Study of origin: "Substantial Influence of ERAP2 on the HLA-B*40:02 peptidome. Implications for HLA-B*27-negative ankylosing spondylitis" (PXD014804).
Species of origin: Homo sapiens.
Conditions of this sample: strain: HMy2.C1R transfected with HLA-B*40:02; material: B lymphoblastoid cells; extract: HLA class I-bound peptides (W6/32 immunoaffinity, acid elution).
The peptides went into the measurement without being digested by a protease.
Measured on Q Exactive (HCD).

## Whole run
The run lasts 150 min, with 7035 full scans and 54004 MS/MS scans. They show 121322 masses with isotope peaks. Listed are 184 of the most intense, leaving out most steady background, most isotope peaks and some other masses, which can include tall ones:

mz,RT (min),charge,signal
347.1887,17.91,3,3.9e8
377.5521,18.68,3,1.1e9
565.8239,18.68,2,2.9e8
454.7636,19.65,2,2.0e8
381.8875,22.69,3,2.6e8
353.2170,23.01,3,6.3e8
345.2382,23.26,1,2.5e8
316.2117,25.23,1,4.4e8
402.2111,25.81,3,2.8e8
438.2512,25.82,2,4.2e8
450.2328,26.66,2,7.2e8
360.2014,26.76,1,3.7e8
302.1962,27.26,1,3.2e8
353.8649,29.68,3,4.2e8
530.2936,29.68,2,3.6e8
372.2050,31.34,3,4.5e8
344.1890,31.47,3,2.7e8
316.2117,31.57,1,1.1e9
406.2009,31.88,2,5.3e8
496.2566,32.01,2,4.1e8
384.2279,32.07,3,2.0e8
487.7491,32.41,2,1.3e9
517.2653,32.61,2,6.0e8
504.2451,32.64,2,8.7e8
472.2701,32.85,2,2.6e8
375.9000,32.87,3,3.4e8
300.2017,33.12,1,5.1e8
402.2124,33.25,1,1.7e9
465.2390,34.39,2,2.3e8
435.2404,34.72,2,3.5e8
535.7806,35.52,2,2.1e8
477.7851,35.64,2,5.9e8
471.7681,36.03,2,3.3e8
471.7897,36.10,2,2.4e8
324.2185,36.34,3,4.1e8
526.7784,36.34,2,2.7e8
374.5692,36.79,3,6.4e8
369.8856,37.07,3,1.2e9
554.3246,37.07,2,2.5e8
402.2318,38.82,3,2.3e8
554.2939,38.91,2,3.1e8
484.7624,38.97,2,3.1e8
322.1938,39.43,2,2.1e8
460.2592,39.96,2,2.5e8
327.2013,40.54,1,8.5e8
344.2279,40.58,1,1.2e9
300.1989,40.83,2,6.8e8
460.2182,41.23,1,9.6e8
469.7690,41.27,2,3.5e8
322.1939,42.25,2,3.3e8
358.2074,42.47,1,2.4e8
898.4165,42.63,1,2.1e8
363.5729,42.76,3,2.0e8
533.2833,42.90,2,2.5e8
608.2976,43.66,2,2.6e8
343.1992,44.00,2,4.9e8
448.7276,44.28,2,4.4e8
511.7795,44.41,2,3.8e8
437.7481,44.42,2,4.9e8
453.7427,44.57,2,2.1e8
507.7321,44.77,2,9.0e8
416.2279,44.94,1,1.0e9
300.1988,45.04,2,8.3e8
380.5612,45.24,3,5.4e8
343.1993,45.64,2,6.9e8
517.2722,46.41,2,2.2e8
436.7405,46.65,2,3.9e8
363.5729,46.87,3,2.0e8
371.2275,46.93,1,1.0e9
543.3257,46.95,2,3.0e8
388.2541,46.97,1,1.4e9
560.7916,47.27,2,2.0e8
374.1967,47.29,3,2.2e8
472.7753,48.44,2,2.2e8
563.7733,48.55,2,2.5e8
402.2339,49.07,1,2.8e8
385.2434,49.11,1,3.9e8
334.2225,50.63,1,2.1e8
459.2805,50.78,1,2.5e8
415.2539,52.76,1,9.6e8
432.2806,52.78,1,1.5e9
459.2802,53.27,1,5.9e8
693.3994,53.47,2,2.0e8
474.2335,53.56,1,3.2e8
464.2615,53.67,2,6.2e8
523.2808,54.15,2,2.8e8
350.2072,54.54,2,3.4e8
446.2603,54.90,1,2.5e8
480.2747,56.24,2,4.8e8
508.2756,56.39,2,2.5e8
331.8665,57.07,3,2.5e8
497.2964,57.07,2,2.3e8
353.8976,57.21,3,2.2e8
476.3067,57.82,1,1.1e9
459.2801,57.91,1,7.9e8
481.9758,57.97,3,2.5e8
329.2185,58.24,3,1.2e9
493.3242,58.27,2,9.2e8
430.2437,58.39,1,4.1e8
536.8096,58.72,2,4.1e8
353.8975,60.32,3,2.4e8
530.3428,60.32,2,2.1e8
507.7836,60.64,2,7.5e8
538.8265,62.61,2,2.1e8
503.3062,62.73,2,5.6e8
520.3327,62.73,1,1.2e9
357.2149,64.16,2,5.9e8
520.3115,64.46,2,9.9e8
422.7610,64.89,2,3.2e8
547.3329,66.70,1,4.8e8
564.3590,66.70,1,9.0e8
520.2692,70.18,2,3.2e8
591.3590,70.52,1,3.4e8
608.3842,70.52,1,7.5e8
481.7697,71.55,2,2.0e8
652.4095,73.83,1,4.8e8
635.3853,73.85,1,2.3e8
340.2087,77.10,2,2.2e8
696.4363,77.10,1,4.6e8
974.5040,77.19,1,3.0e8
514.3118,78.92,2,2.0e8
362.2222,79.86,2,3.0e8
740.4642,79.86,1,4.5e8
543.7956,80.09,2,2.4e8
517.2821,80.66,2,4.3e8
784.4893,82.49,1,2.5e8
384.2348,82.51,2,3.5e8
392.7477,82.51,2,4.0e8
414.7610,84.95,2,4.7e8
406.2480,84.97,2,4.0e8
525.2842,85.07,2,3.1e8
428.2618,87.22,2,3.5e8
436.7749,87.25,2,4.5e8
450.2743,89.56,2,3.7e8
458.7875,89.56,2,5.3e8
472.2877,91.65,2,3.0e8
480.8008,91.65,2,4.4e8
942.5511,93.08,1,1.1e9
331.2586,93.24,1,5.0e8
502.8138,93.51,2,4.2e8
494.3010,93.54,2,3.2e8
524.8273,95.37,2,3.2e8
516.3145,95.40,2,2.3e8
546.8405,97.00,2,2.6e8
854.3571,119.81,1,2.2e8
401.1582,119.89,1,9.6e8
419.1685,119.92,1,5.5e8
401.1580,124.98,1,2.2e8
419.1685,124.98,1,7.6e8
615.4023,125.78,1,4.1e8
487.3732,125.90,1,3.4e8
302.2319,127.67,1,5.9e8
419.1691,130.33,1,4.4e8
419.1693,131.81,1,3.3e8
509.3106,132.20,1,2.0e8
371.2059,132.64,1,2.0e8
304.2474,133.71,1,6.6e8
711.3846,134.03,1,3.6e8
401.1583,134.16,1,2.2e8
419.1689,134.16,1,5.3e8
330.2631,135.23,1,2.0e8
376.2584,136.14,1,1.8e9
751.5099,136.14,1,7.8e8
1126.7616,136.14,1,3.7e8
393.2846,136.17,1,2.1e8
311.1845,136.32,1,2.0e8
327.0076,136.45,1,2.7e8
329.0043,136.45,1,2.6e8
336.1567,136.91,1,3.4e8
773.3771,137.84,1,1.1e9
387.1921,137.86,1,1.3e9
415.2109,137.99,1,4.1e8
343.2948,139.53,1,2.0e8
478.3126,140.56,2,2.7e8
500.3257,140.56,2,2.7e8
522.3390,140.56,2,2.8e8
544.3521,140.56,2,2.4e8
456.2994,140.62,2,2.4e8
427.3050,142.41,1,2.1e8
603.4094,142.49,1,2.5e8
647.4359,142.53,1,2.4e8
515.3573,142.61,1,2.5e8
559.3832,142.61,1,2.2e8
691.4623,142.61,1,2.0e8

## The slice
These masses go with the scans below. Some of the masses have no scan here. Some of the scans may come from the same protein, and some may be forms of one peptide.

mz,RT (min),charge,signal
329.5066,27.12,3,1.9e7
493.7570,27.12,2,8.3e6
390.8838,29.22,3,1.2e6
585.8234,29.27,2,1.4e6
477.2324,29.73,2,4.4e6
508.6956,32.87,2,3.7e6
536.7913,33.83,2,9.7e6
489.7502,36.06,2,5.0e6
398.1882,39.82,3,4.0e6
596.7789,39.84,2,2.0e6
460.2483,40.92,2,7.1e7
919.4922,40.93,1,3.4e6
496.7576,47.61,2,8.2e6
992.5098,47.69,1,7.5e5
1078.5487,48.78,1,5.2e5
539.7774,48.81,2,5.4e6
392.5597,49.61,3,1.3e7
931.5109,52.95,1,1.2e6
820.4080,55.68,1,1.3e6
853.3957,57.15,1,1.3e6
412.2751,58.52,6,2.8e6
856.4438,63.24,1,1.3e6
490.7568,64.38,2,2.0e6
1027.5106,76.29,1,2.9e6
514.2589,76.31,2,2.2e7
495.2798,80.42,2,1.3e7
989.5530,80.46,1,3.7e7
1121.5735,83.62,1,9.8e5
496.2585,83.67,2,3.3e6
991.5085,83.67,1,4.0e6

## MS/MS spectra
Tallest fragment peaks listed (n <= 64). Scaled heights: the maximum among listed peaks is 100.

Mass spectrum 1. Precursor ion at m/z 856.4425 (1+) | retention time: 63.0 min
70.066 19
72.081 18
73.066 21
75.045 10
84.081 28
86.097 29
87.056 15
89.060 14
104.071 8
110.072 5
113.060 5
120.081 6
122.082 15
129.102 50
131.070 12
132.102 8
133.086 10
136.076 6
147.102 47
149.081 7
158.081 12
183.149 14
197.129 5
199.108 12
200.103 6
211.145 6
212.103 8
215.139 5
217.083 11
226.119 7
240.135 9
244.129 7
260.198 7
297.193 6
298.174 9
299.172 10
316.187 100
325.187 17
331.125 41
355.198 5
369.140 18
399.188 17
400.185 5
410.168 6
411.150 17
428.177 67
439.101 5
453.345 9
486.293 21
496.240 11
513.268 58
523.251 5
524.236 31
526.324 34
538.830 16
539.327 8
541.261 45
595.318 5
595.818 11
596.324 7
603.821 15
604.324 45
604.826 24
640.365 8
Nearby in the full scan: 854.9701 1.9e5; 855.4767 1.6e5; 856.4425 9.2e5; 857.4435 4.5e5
Call: SENPLPTV
Conf.: highly likely
Alternatives: -
From: SWI/SNF-related matrix-associated actin-dependent regulator of chromatin subfamily B member 1 (SMARCB1, Q12824)
Fragment ions: 316.187 y3; 526.324 y5; 640.365 y6; 217.083 b2; 331.125 b3; 428.177 b4; 541.261 b5; 298.174 y3-H2O; 410.168 b4-H2O; 411.150 b4-NH3; 523.251 b5-H2O; 524.236 b5-NH3; 400.185 a4; 513.268 a5; 325.187 NPL internal; 70.066 imm(P); 72.081 imm(V); 86.097 imm(L/I); 87.056 imm(N)

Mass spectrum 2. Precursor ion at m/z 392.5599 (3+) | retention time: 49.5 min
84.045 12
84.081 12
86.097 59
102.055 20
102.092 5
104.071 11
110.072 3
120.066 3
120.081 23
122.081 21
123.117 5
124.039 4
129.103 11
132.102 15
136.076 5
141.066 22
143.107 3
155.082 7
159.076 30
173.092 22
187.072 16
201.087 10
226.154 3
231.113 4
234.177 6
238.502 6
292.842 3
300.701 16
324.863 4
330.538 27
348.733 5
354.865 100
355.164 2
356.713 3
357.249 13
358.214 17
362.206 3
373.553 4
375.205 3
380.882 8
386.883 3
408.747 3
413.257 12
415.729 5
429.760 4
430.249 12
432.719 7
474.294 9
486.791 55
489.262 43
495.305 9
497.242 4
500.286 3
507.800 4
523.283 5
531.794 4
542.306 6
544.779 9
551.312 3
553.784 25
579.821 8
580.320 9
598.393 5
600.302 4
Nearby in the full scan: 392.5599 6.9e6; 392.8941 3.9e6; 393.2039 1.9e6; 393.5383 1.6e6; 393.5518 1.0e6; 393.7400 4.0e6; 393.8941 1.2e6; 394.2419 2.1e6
Call: GEFERLRRL
Conf.: more likely than not
Alternatives: -
From: E3 ubiquitin-protein ligase TRIM11 (TRIM11, Q96F44), if the peptide is right
Fragment ions: 132.102 y1; 357.249 y5++; 495.305 y7++; 330.538 y7+++; 373.553 y8+++; 187.072 b2; 348.733 y5-NH3++; 413.257 y6-NH3++; 486.791 y7-NH3++; 551.312 y8-NH3++; 159.076 a2; 386.883 p-NH3+++; 84.045 imm(E-H2O); 86.097 imm(L/I); 102.055 imm(E); 120.081 imm(F)

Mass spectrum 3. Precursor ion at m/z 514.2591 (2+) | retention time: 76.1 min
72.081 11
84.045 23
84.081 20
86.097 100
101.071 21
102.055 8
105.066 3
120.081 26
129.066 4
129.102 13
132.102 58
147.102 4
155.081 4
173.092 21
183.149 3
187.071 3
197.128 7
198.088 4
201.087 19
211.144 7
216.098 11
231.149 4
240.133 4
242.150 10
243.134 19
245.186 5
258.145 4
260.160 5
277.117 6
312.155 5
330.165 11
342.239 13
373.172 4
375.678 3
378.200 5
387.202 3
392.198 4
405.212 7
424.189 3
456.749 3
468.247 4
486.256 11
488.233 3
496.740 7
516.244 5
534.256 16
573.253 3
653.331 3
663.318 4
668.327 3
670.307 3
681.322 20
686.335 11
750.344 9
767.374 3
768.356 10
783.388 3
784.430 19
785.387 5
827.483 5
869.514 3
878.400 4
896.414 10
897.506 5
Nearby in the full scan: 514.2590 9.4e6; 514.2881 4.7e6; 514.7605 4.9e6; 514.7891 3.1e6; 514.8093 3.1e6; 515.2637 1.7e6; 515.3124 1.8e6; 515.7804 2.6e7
Call: KEFEFSQL
Conf.: almost certain
Alternatives: -
From: Signal recognition particle receptor subunit beta (SRPRB, Q9Y5M8)
Fragment ions: 132.102 y1; 260.160 y2; 258.145 b2; 405.212 b3; 534.256 b4; 681.322 b5; 768.356 b6; 896.414 b7; 242.150 y2-H2O; 243.134 y2-NH3; 330.165 y3-NH3; 240.133 b2-H2O; 387.202 b3-H2O; 516.244 b4-H2O; 663.318 b5-H2O; 750.344 b6-H2O; 375.678 b6-H2O++; 878.400 b7-H2O; 653.331 a5; 198.088 SQ-H2O internal; 216.098 SQ internal; 277.117 EF internal; 424.189 FEF internal; 84.045 imm(E-H2O); 84.081 imm(K-NH3); 86.097 imm(L/I); 101.071 imm(Q); 102.055 imm(E); 120.081 imm(F)
Apparently also in the isolation window: AEEDKIPLL (2+, m/z 514.29): 201.087 b2; 245.186 y2; 342.239 y3; 573.253 b5; 686.335 b6; 783.388 b7; 827.483 y7

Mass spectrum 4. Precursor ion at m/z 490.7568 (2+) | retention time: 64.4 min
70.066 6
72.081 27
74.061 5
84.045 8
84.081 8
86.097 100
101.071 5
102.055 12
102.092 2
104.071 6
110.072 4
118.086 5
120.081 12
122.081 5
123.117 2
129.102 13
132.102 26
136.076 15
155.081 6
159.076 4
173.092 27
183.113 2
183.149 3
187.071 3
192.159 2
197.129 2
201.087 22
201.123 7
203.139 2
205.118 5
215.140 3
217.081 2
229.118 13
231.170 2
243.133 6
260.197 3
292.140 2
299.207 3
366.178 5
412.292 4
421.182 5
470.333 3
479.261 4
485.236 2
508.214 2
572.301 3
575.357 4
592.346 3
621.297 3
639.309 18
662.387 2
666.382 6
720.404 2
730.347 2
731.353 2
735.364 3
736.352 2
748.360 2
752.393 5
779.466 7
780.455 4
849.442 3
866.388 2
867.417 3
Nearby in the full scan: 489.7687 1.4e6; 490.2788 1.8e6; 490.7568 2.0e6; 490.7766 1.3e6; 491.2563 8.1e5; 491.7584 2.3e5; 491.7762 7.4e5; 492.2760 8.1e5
Call: IDLPGHESL
Conf.: almost certain
Alternatives: -
From: Signal recognition particle receptor subunit beta (SRPRB, Q9Y5M8)
Fragment ions: 132.102 y1; 485.236 y4; 639.309 y6; 752.393 y7; 867.417 y8; 229.118 b2; 621.297 y6-H2O; 201.123 a2; 292.140 PGH internal; 421.182 PGHE internal; 508.214 PGHES internal; 70.066 imm(P); 84.045 imm(E-H2O); 86.097 imm(L/I); 102.055 imm(E); 110.072 imm(H)

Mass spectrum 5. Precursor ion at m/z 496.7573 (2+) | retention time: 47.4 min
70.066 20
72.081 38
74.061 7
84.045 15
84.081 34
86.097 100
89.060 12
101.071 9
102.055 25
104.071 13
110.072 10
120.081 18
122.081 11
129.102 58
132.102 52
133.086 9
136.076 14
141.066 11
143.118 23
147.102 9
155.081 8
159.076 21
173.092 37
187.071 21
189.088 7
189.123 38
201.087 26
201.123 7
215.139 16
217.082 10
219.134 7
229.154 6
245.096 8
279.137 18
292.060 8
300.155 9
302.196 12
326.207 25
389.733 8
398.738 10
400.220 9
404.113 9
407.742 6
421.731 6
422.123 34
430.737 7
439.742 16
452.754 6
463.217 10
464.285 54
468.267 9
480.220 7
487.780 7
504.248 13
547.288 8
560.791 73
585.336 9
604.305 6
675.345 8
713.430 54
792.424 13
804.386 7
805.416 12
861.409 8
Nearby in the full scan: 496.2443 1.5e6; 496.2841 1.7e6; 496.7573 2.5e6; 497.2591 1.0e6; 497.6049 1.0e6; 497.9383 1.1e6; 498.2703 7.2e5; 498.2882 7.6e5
Call: AEKAFQEGI
Conf.: almost certain
Alternatives: -
From: Tyrosine-protein kinase BAZ1B (BAZ1B, Q9UIG0)
Fragment ions: 132.102 y1; 189.123 y2; 792.424 y7; 201.087 b2; 400.220 b4; 547.288 b5; 675.345 b6; 804.386 b7; 861.409 b8; 300.155 y3-H2O; 173.092 a2; 84.045 imm(E-H2O); 84.081 imm(K-NH3); 86.097 imm(L/I); 101.071 imm(Q); 102.055 imm(E); 120.081 imm(F)

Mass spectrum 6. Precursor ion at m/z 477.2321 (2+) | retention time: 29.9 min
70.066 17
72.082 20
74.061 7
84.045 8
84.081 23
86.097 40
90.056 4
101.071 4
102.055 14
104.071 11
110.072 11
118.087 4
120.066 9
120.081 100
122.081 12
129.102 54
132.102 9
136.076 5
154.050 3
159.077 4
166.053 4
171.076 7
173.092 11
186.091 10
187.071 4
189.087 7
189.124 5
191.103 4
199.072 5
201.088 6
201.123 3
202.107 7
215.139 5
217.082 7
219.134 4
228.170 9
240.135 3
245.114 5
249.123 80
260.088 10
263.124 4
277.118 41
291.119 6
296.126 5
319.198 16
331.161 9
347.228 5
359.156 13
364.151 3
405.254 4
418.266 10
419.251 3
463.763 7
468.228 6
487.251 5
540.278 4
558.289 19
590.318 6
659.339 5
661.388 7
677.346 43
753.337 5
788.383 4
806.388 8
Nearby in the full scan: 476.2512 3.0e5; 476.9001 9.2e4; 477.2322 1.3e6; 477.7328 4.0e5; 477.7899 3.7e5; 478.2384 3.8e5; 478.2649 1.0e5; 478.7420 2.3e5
Call: FESGDVKAT
Conf.: almost certain
Alternatives: -
From: COMM domain-containing protein 4 (COMMD4, Q9H0A8)
Fragment ions: 120.066 y1; 191.103 y2; 319.198 y3; 418.266 y4; 590.318 y6; 677.346 y7; 806.388 y8; 277.118 b2; 364.151 b3; 102.055 y1-H2O; 173.092 y2-H2O; 201.123 y4-NH3++; 659.339 y7-H2O; 788.383 y8-H2O; 249.123 a2; 468.228 p-H2O++; 189.087 ES-CO internal; 199.072 ES-H2O internal; 217.082 ES internal; 228.170 VK internal; 260.088 SGD internal; 359.156 SGDV internal; 72.082 imm(V); 74.061 imm(T); 84.045 imm(E-H2O); 84.081 imm(K-NH3); 120.081 imm(F)

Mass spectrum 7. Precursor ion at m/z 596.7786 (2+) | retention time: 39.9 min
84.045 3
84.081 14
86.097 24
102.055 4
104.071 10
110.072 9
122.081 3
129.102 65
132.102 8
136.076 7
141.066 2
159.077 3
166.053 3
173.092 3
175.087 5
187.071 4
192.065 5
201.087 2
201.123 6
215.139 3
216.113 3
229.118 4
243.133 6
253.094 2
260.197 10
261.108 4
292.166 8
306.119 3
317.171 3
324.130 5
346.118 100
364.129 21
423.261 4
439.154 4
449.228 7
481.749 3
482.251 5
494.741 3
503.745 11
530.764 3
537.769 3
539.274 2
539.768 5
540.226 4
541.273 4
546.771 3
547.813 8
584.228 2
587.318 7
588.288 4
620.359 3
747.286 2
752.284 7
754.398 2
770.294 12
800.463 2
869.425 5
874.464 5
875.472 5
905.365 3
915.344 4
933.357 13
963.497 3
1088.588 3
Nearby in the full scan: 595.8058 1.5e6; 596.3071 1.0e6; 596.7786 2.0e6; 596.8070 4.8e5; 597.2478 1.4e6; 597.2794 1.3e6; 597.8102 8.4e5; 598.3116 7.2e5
Call: GEHDTTEYKL
Conf.: almost certain
Alternatives: -
From: Tyrosine-protein phosphatase non-receptor type 6 (PTPN6, P29350)
Fragment ions: 132.102 y1; 260.197 y2; 423.261 y3; 754.398 y6; 869.425 y7; 503.745 y8++; 187.071 b2; 324.130 b3; 439.154 b4; 770.294 b7; 933.357 b8; 494.741 y8-H2O++; 306.119 b3-H2O; 752.284 b7-H2O; 915.344 b8-H2O; 159.077 a2; 905.365 a8; 84.045 imm(E-H2O); 84.081 imm(K-NH3); 86.097 imm(L/I); 102.055 imm(E); 110.072 imm(H); 136.076 imm(Y)

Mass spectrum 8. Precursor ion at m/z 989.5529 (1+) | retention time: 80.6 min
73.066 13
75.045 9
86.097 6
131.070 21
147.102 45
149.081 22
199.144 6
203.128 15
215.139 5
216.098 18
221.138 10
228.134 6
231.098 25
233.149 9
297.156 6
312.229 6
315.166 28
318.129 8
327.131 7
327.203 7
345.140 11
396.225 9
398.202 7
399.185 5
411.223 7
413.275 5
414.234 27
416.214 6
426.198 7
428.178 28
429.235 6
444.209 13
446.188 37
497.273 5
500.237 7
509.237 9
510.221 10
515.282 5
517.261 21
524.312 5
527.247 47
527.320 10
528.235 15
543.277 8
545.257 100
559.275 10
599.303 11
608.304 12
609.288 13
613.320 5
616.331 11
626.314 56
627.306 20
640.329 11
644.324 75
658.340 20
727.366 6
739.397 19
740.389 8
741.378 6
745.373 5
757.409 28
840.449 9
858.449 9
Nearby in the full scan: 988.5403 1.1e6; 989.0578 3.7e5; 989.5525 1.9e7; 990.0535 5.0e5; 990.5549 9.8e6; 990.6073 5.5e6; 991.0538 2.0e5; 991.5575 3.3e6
Call: TESQVVITL
Conf.: almost certain
Alternatives: -
From: Protein SGT1 homolog (SUGT1, Q9Y2Z0)
Fragment ions: 233.149 y2; 231.098 b2; 318.129 b3; 446.188 b4; 545.257 b5; 644.324 b6; 757.409 b7; 858.449 b8; 215.139 y2-H2O; 428.178 b4-H2O; 527.247 b5-H2O; 528.235 b5-NH3; 626.314 b6-H2O; 739.397 b7-H2O; 740.389 b7-NH3; 840.449 b8-H2O; 517.261 a5; 616.331 a6; 199.144 VV internal; 216.098 SQ internal; 228.134 QV internal; 297.156 SQV-H2O internal; 312.229 VVI internal; 315.166 SQV internal; 327.131 ESQ-H2O internal; 327.203 QVV internal; 345.140 ESQ internal; 413.275 VVIT internal; 414.234 SQVV internal; 444.209 ESQV internal; 86.097 imm(L/I)

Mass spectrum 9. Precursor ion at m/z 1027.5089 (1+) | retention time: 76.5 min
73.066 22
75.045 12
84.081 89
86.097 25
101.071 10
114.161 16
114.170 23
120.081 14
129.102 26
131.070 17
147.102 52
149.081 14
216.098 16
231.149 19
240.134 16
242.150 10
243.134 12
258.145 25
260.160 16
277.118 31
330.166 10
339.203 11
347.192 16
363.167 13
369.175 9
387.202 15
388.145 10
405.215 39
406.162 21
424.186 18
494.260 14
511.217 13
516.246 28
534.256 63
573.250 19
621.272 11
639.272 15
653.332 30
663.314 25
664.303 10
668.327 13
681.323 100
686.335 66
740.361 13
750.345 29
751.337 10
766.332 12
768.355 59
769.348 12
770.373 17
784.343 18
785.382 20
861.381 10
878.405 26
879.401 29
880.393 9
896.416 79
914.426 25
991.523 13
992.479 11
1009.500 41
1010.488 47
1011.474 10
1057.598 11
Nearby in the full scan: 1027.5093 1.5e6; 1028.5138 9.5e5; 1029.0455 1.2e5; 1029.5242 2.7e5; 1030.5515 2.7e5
Same neutral mass as scan 3, in a different charge state and at about the same time. Shared peaks include that scan's b2, b3, b4, b5, b6, b7 and y2.
Call: KEFEFSQL
Conf.: almost certain
Alternatives: -
From: Signal recognition particle receptor subunit beta (SRPRB, Q9Y5M8)
Fragment ions: 260.160 y2; 347.192 y3; 494.260 y4; 770.373 y6; 258.145 b2; 405.215 b3; 534.256 b4; 681.323 b5; 768.355 b6; 896.416 b7; 242.150 y2-H2O; 516.246 b4-H2O; 663.314 b5-H2O; 664.303 b5-NH3; 750.345 b6-H2O; 751.337 b6-NH3; 878.405 b7-H2O; 653.332 a5; 740.361 a6; 1009.500 p-H2O; 1010.488 p-NH3; 216.098 SQ internal; 277.118 EF internal; 363.167 FSQ internal; 406.162 EFE internal; 424.186 FEF internal; 511.217 FEFS internal; 84.081 imm(K-NH3); 86.097 imm(L/I); 101.071 imm(Q); 120.081 imm(F); 879.401 b7-H2O iso1

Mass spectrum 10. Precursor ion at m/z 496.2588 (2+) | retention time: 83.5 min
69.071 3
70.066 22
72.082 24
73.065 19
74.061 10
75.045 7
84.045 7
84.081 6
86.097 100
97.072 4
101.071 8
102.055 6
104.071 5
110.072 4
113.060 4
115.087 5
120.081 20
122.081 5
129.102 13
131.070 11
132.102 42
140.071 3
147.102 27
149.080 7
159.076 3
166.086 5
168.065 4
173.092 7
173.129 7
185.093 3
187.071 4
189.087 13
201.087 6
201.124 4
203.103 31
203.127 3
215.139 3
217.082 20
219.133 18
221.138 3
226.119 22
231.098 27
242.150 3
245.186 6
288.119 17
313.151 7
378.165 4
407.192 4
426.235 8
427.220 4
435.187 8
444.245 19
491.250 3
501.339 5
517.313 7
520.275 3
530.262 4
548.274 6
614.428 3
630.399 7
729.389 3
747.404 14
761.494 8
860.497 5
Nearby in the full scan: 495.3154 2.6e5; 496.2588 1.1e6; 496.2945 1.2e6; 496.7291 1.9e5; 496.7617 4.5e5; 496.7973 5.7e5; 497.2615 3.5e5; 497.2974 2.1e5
Call: SEAFLPQSI
Conf.: almost certain
Alternatives: -
From: CASP8 and FADD-like apoptosis regulator (CFLAR, O15519)
Fragment ions: 132.102 y1; 219.133 y2; 444.245 y4; 217.082 b2; 288.119 b3; 435.187 b4; 548.274 b5; 201.124 y2-H2O; 426.235 y4-H2O; 427.220 y4-NH3; 530.262 b5-H2O; 189.087 a2; 407.192 a4; 520.275 a5; 173.092 EA-CO internal; 201.087 EA internal; 226.119 PQ internal; 313.151 PQS internal; 70.066 imm(P); 84.045 imm(E-H2O); 86.097 imm(L/I); 101.071 imm(Q); 102.055 imm(E); 120.081 imm(F)

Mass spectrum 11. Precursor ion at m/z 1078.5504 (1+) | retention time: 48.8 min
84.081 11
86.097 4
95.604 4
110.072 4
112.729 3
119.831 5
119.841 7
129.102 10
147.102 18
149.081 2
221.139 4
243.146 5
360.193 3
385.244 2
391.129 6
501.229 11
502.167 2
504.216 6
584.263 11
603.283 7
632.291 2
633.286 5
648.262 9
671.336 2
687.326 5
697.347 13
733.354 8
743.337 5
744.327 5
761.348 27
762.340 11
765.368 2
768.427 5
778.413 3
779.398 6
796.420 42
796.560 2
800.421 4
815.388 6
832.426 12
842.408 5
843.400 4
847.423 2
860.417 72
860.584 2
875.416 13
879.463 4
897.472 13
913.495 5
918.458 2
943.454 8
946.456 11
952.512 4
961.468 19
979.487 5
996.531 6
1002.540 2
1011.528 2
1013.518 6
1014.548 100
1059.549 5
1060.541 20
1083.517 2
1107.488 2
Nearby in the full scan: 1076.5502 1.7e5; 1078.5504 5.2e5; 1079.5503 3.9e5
Call: KENEM[+15.9949]LVTV
Conf.: almost certain
Alternatives: -
From: Ubiquitin carboxyl-terminal hydrolase 7 (USP7, Q93009)
Fragment ions: 501.229 b4; 648.262 b5; 761.348 b6; 860.417 b7; 961.468 b8; 584.263 b5-CH4SO; 697.347 b6-CH4SO; 743.337 b6-H2O; 744.327 b6-NH3; 796.420 b7-CH4SO; 842.408 b7-H2O; 943.454 b8-H2O; 733.354 a6; 832.426 a7; 1014.548 p-CH4SO; 1060.541 p-H2O; 360.193 M[+15.9949]LV internal; 391.129 NEM[+15.9949] internal; 84.081 imm(K-NH3); 86.097 imm(L/I)

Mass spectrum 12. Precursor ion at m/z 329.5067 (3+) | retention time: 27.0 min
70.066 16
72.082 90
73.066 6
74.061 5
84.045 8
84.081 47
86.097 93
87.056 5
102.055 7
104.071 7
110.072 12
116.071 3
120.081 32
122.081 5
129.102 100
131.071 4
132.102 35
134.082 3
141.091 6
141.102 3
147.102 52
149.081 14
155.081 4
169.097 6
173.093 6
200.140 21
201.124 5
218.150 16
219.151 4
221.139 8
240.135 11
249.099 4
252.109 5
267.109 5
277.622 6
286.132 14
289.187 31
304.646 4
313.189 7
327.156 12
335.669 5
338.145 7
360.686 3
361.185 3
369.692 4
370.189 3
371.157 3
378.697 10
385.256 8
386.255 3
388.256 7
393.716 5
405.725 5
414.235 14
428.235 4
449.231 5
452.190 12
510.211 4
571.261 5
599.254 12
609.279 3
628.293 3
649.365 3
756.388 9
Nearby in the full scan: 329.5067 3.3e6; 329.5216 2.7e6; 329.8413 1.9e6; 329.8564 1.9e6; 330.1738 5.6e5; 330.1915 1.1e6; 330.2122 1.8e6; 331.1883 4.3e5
Call: AEHNFVAKA
Conf.: almost certain
Alternatives: -
From: C-type lectin domain family 17, member A (CLEC17A, Q6ZS10)
Fragment ions: 218.150 y2; 289.187 y3; 388.256 y4; 649.365 y6; 393.716 y7++; 338.145 b3; 452.190 b4; 599.254 b5; 449.231 b8++; 200.140 y2-H2O; 201.124 y2-NH3; 173.093 a2; 571.261 a5; 361.185 NFV internal; 72.082 imm(V); 84.045 imm(E-H2O); 84.081 imm(K-NH3); 87.056 imm(N); 102.055 imm(E); 110.072 imm(H); 120.081 imm(F)

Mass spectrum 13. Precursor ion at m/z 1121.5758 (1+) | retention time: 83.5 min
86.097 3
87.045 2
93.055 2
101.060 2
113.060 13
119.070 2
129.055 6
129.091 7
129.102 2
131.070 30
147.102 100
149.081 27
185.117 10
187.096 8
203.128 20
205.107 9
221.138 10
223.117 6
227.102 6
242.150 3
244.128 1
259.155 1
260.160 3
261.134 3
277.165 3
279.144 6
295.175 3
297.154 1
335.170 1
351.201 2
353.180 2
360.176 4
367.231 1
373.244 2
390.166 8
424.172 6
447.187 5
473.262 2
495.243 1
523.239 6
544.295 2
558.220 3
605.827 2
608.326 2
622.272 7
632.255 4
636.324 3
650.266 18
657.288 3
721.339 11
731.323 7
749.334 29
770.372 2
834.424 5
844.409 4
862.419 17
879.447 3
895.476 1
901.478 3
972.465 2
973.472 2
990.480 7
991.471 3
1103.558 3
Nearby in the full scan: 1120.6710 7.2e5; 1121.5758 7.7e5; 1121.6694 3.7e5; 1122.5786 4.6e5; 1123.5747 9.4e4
Call: IEEDYVIQL
Conf.: almost certain
Alternatives: -
From: Adhesion G-protein coupled receptor V1 (ADGRV1, Q8WXG9)
Fragment ions: 260.160 y2; 373.244 y3; 879.447 y7; 650.266 b5; 749.334 b6; 862.419 b7; 990.480 b8; 242.150 y2-H2O; 632.255 b5-H2O; 731.323 b6-H2O; 844.409 b7-H2O; 972.465 b8-H2O; 622.272 a5; 721.339 a6; 834.424 a7; 1103.558 p-H2O; 86.097 imm(L/I); 973.472 b8-H2O iso1

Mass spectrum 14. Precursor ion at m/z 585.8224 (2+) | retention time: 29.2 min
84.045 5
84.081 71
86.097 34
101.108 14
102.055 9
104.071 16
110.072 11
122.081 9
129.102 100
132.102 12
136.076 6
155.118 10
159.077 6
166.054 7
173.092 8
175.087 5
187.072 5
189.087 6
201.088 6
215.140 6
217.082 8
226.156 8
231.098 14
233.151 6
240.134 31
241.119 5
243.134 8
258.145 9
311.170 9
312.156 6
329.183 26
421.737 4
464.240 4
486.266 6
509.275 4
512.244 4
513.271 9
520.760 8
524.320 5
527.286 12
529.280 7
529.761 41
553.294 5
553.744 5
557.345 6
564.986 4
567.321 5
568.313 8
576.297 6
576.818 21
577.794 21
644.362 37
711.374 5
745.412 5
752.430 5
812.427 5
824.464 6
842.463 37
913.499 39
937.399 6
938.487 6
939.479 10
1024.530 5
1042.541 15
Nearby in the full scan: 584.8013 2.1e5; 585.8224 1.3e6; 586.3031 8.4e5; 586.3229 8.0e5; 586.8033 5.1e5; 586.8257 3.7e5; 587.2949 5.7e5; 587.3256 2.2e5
Call: KEAPTPKEGTL
Conf.: almost certain
Alternatives: -
From: Protein PRRC2A (PRRC2A, P48634)
Fragment ions: 132.102 y1; 233.151 y2; 644.362 y6; 745.412 y7; 842.463 y8; 421.737 y8++; 913.499 y9; 1042.541 y10; 258.145 b2; 329.183 b3; 527.286 b5; 752.430 b7; 938.487 b9; 215.140 y2-H2O; 1024.530 y10-H2O; 240.134 b2-H2O; 241.119 b2-NH3; 311.170 b3-H2O; 312.156 b3-NH3; 509.275 b5-H2O; 101.108 a1; 576.818 p-H2O++; 159.077 GT internal; 173.092 EA-CO internal; 187.072 EG internal; 201.088 EA internal; 226.156 PK internal; 513.271 PKEGT internal; 84.045 imm(E-H2O); 84.081 imm(K-NH3); 86.097 imm(L/I); 102.055 imm(E)

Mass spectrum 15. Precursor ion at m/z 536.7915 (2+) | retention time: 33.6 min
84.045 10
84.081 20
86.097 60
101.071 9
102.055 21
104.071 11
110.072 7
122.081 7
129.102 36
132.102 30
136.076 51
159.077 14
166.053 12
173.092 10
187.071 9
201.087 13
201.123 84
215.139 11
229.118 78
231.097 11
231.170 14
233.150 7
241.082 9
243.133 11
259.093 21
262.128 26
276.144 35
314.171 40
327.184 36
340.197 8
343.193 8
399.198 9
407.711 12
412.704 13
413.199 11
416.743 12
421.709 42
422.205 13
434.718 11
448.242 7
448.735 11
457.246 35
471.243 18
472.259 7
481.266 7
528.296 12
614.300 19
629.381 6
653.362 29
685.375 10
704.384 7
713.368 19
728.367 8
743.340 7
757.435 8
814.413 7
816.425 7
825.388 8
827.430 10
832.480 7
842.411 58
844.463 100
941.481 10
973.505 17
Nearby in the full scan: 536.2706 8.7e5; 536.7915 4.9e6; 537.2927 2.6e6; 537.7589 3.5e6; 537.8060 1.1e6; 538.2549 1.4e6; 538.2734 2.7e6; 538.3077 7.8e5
Call: VESQRQNVL
Conf.: almost certain
Alternatives: -
From: E3 ubiquitin-protein ligase TRIM11 (TRIM11, Q96F44)
Fragment ions: 132.102 y1; 231.170 y2; 757.435 y6; 844.463 y7; 973.505 y8; 229.118 b2; 728.367 b6; 842.411 b7; 421.709 b7++; 941.481 b8; 471.243 b8++; 827.430 y7-NH3; 825.388 b7-NH3; 412.704 b7-H2O++; 413.199 b7-NH3++; 201.123 a2; 814.413 a7; 84.045 imm(E-H2O); 86.097 imm(L/I); 101.071 imm(Q); 102.055 imm(E)

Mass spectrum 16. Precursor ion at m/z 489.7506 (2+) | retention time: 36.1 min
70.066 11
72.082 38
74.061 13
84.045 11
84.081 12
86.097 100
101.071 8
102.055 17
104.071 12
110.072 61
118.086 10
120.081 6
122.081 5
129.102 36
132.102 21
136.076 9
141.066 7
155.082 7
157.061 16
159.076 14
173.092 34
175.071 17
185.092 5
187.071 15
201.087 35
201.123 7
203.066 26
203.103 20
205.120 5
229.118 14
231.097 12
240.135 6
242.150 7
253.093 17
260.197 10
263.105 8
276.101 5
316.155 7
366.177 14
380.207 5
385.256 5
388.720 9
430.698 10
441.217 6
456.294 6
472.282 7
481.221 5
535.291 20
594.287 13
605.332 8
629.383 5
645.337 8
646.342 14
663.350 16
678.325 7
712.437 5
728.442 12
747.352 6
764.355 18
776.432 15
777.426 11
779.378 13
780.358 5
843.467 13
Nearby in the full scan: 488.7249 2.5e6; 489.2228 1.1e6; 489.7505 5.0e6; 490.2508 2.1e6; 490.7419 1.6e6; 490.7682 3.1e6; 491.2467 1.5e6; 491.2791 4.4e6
Call: SDLQM[+15.9949]QKI
Conf.: almost certain
Alternatives: -
From: Probable rRNA-processing protein EBP2 (EBNA1BP2, Q99848)
Fragment ions: 132.102 y1; 260.197 y2; 535.291 y4; 663.350 y5; 776.432 y6; 388.720 y6++; 203.066 b2; 712.437 y6-CH4SO; 380.207 y6-NH3++; 175.071 a2; 84.045 imm(Q-NH3); 84.081 imm(K-NH3); 86.097 imm(L/I); 101.071 imm(Q)

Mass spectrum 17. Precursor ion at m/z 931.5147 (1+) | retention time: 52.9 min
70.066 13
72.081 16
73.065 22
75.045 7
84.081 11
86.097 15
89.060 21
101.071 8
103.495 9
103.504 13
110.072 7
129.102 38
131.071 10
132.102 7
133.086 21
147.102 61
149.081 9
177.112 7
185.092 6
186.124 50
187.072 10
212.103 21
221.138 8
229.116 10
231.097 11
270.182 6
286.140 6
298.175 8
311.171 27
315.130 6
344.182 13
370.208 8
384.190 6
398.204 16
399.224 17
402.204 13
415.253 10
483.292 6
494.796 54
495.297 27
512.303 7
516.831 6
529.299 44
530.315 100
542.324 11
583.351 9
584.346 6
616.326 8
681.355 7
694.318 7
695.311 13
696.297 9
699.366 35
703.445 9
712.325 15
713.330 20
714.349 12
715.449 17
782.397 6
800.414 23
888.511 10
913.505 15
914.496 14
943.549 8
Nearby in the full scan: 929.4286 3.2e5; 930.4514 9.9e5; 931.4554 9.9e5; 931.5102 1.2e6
Call: SEGKPSLTL
Conf.: more likely than not
Alternatives: SSVQLPSTL (less likely)
The evidence is split between these peptides.
From: Protein PRRC2A (PRRC2A, P48634), if the peptide is right
Fragment ions under the best match: 132.102 y1; 530.315 y5; 402.204 b4; 699.366 b7; 800.414 b8; 415.253 y4-H2O; 512.303 y5-H2O; 384.190 b4-H2O; 681.355 b7-H2O; 782.397 b8-H2O; 913.505 p-H2O; 914.496 p-NH3; 298.175 PSL internal; 370.208 GKPS internal; 399.224 PSLT internal; 70.066 imm(P); 84.081 imm(K-NH3); 86.097 imm(L/I)

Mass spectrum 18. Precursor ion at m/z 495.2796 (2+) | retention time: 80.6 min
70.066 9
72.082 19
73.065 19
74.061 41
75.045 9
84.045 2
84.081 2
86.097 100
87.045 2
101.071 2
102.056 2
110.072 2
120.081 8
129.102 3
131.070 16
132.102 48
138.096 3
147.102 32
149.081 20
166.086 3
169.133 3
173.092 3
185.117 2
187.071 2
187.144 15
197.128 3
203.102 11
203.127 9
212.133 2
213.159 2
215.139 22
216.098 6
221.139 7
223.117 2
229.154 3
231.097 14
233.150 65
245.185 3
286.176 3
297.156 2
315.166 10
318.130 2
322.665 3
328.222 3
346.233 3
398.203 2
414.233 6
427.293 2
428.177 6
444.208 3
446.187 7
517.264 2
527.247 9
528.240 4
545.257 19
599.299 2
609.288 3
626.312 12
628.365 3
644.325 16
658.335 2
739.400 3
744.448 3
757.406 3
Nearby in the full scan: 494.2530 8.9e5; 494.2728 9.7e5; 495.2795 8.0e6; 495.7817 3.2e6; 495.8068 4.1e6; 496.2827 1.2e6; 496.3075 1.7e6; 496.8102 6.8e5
The same neutral mass as scan 8, at another charge and at about the same time. Recurring here: that scan's b2, b3, b4, b5, b6, b7 and y2.
Call: TESQVVITL
Conf.: almost certain
Alternatives: -
From: Protein SGT1 homolog (SUGT1, Q9Y2Z0)
Fragment ions: 132.102 y1; 233.150 y2; 346.233 y3; 231.097 b2; 318.130 b3; 446.187 b4; 545.257 b5; 644.325 b6; 757.406 b7; 215.139 y2-H2O; 328.222 y3-H2O; 427.293 y4-H2O; 428.177 b4-H2O; 527.247 b5-H2O; 626.312 b6-H2O; 739.400 b7-H2O; 74.061 a1; 203.102 a2; 517.264 a5; 213.159 VI internal; 216.098 SQ internal; 297.156 SQV-H2O internal; 315.166 SQV internal; 414.233 SQVV internal; 444.208 ESQV internal; 72.082 imm(V); 84.045 imm(E-H2O); 86.097 imm(L/I); 101.071 imm(Q); 102.056 imm(E)

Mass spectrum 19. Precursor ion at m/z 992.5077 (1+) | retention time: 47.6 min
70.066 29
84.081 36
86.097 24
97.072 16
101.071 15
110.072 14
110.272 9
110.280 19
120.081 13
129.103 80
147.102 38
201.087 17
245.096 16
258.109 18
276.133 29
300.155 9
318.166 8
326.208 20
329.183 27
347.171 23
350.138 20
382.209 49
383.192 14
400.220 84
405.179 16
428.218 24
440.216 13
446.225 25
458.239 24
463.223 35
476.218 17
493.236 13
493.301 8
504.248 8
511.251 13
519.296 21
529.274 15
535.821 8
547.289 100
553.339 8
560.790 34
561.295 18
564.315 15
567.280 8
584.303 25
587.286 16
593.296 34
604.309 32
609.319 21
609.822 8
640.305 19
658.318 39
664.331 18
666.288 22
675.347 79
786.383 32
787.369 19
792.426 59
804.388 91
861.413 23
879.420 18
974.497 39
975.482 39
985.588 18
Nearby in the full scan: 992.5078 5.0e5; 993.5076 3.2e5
The same neutral mass as scan 5, in a different charge state and at about the same time. The peaks in common include scan 5's b2, b4, b5, b6, b7, b8 and y7.
Call: AEKAFQEGI
Conf.: almost certain
Alternatives: -
From: Tyrosine-protein kinase BAZ1B (BAZ1B, Q9UIG0)
Fragment ions: 318.166 y3; 446.225 y4; 593.296 y5; 664.331 y6; 792.426 y7; 201.087 b2; 329.183 b3; 400.220 b4; 547.289 b5; 675.347 b6; 804.388 b7; 861.413 b8; 300.155 y3-H2O; 428.218 y4-H2O; 382.209 b4-H2O; 383.192 b4-NH3; 529.274 b5-H2O; 658.318 b6-NH3; 786.383 b7-H2O; 787.369 b7-NH3; 519.296 a5; 974.497 p-H2O; 975.482 p-NH3; 258.109 QE internal; 276.133 FQ internal; 347.171 AFQ internal; 405.179 FQE internal; 476.218 AFQE internal; 84.081 imm(K-NH3); 86.097 imm(L/I); 101.071 imm(Q); 120.081 imm(F)

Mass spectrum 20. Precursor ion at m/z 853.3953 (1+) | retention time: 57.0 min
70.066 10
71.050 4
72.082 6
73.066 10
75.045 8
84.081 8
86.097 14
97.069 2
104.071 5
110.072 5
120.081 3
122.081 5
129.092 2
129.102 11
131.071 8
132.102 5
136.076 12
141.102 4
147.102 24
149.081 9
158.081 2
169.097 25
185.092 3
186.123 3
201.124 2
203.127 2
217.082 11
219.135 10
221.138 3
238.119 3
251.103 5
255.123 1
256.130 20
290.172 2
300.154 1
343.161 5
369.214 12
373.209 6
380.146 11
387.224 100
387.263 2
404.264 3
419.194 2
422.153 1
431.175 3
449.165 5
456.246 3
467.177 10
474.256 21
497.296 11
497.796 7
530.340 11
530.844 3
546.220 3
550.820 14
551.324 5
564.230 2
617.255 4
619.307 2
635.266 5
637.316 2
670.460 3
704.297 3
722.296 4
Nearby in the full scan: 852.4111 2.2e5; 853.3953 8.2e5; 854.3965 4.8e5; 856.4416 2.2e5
Call: SEYSPASL
Conf.: almost certain
Alternatives: -
From: Zinc finger protein with KRAB and SCAN domains 1 (ZKSCAN1, P17029)
Fragment ions: 132.102 y1; 219.135 y2; 290.172 y3; 387.224 y4; 474.256 y5; 637.316 y6; 217.082 b2; 380.146 b3; 467.177 b4; 564.230 b5; 635.266 b6; 722.296 b7; 201.124 y2-H2O; 369.214 y4-H2O; 456.246 y5-H2O; 619.307 y6-H2O; 449.165 b4-H2O; 546.220 b5-H2O; 617.255 b6-H2O; 704.297 b7-H2O; 141.102 PA-CO internal; 169.097 PA internal; 185.092 SP internal; 238.119 SPA-H2O internal; 251.103 YS internal; 256.130 SPA internal; 343.161 SPAS internal; 419.194 YSPA internal; 70.066 imm(P); 86.097 imm(L/I); 136.076 imm(Y)

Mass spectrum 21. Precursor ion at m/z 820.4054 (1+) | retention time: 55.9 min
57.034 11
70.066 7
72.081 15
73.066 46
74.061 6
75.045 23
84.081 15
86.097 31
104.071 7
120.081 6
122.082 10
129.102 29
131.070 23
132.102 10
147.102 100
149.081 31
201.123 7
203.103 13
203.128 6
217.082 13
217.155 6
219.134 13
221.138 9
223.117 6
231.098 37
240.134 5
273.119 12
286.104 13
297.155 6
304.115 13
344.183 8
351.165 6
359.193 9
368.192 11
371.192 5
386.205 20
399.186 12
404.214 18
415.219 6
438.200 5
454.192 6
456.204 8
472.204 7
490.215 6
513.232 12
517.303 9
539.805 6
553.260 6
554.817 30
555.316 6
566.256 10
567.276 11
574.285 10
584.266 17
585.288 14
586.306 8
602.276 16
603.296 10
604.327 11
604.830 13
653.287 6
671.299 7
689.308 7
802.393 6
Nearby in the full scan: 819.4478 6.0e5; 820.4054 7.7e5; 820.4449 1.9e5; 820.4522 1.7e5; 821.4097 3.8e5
Call: SESLGGASL
Conf.: almost certain
Alternatives: -
From: Glutamate receptor ionotropic, NMDA 2D (GRIN2D, O15399)
Fragment ions: 132.102 y1; 219.134 y2; 404.214 y5; 517.303 y6; 604.327 y7; 217.082 b2; 304.115 b3; 602.276 b7; 689.308 b8; 201.123 y2-H2O; 386.205 y5-H2O; 399.186 b4-H2O; 456.204 b5-H2O; 513.232 b6-H2O; 584.266 b7-H2O; 671.299 b8-H2O; 574.285 a7; 802.393 p-H2O; 273.119 GGAS internal; 86.097 imm(L/I)

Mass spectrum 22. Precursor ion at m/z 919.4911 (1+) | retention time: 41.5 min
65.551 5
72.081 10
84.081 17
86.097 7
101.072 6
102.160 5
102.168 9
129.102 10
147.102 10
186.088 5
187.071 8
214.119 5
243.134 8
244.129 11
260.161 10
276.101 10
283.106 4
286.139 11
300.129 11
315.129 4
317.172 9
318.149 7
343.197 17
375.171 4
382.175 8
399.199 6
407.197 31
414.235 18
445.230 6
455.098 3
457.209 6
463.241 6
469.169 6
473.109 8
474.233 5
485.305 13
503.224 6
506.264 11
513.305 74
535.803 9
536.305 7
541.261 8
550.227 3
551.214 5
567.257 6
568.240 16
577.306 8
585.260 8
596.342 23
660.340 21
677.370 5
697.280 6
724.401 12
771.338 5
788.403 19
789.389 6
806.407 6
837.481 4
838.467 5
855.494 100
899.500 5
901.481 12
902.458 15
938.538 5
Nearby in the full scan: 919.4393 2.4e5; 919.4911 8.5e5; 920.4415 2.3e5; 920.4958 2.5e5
Call: KDVAVM[+15.9949]QL
Conf.: almost certain
Alternatives: -
From: Coatomer subunit alpha (COPA, P53621)
Fragment ions: 260.161 y2; 407.197 y3; 506.264 y4; 577.306 y5; 244.129 b2; 343.197 b3; 414.235 b4; 513.305 b5; 660.340 b6; 788.403 b7; 596.342 b6-CH4SO; 724.401 b7-CH4SO; 855.494 p-CH4SO; 901.481 p-H2O; 902.458 p-NH3; 286.139 DVA internal; 318.149 AVM[+15.9949] internal; 375.171 VM[+15.9949]Q internal; 72.081 imm(V); 84.081 imm(K-NH3); 86.097 imm(L/I); 101.072 imm(Q)

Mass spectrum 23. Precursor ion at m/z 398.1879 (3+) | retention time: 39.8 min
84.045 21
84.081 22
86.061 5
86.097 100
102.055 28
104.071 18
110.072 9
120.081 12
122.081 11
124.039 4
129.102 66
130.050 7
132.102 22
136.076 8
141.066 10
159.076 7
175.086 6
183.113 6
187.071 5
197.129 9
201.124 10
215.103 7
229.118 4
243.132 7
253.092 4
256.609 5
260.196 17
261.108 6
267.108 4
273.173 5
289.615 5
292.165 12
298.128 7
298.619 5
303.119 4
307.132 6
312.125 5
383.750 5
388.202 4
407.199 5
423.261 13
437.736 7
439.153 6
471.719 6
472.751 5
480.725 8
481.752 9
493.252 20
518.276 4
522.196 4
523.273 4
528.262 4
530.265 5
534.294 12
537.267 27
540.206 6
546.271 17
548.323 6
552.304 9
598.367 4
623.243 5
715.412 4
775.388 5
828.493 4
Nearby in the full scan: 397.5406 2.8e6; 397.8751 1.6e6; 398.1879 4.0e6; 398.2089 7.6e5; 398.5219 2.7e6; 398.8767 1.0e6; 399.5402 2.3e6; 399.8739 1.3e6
The same neutral mass as scan 7, in a different charge state and at about the same time. Shared peaks include scan 7's b2, b4, y1, y2 and y3.
Call: GEHDTTEYKL
Conf.: almost certain
Alternatives: -
From: Tyrosine-protein phosphatase non-receptor type 6 (PTPN6, P29350)
Fragment ions: 132.102 y1; 260.196 y2; 423.261 y3; 552.304 y4; 187.071 b2; 439.153 b4; 540.206 b5; 534.294 y4-H2O; 522.196 b5-H2O; 623.243 b6-H2O; 312.125 b6-H2O++; 159.076 a2; 84.045 imm(E-H2O); 84.081 imm(K-NH3); 86.097 imm(L/I); 102.055 imm(E); 110.072 imm(H); 136.076 imm(Y)

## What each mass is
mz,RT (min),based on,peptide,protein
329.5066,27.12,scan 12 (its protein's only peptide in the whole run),AEHNFVAKA,CLEC17A (rests on one peptide)
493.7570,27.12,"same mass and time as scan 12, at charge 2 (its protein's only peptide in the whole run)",AEHNFVAKA,CLEC17A (rests on one peptide)
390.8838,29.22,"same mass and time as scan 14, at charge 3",KEAPTPKEGTL,PRRC2A
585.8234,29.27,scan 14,KEAPTPKEGTL,PRRC2A
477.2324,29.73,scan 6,FESGDVKAT,COMMD4
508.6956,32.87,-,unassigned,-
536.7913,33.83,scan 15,VESQRQNVL,TRIM11
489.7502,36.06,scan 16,SDLQM[+15.9949]QKI,EBNA1BP2
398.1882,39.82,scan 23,GEHDTTEYKL,PTPN6
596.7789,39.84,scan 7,GEHDTTEYKL,PTPN6
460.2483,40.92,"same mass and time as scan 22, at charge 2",KDVAVM[+15.9949]QL,COPA
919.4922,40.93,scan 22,KDVAVM[+15.9949]QL,COPA
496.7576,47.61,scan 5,AEKAFQEGI,BAZ1B
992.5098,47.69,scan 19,AEKAFQEGI,BAZ1B
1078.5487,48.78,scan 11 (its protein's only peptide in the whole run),KENEM[+15.9949]LVTV,USP7 (rests on one peptide)
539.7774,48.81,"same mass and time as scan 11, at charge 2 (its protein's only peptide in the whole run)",KENEM[+15.9949]LVTV,USP7 (rests on one peptide)
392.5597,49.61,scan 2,GEFERLRRL (uncertain),"TRIM11, if the peptide is right"
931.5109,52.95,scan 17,SEGKPSLTL (uncertain),"PRRC2A, if the peptide is right"
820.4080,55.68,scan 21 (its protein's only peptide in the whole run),SESLGGASL,GRIN2D (rests on one peptide)
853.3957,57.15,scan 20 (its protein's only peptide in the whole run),SEYSPASL,ZKSCAN1 (rests on one peptide)
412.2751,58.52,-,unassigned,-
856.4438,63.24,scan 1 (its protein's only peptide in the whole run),SENPLPTV,SMARCB1 (rests on one peptide)
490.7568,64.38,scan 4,IDLPGHESL,SRPRB
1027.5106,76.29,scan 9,KEFEFSQL,SRPRB
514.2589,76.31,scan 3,KEFEFSQL,SRPRB
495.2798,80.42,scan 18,TESQVVITL,SUGT1
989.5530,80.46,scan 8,TESQVVITL,SUGT1
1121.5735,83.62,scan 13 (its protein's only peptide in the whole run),IEEDYVIQL,ADGRV1 (rests on one peptide)
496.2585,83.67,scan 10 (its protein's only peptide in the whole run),SEAFLPQSI,CFLAR (rests on one peptide)
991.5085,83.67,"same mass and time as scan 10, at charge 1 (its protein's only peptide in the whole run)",SEAFLPQSI,CFLAR (rests on one peptide)

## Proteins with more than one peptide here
- Scans 3, 4 and 9: 2 peptides of Signal recognition particle receptor subunit beta (SRPRB, Q9Y5M8). These scans cover residues 116-124 and 230-237 of its 271 residues.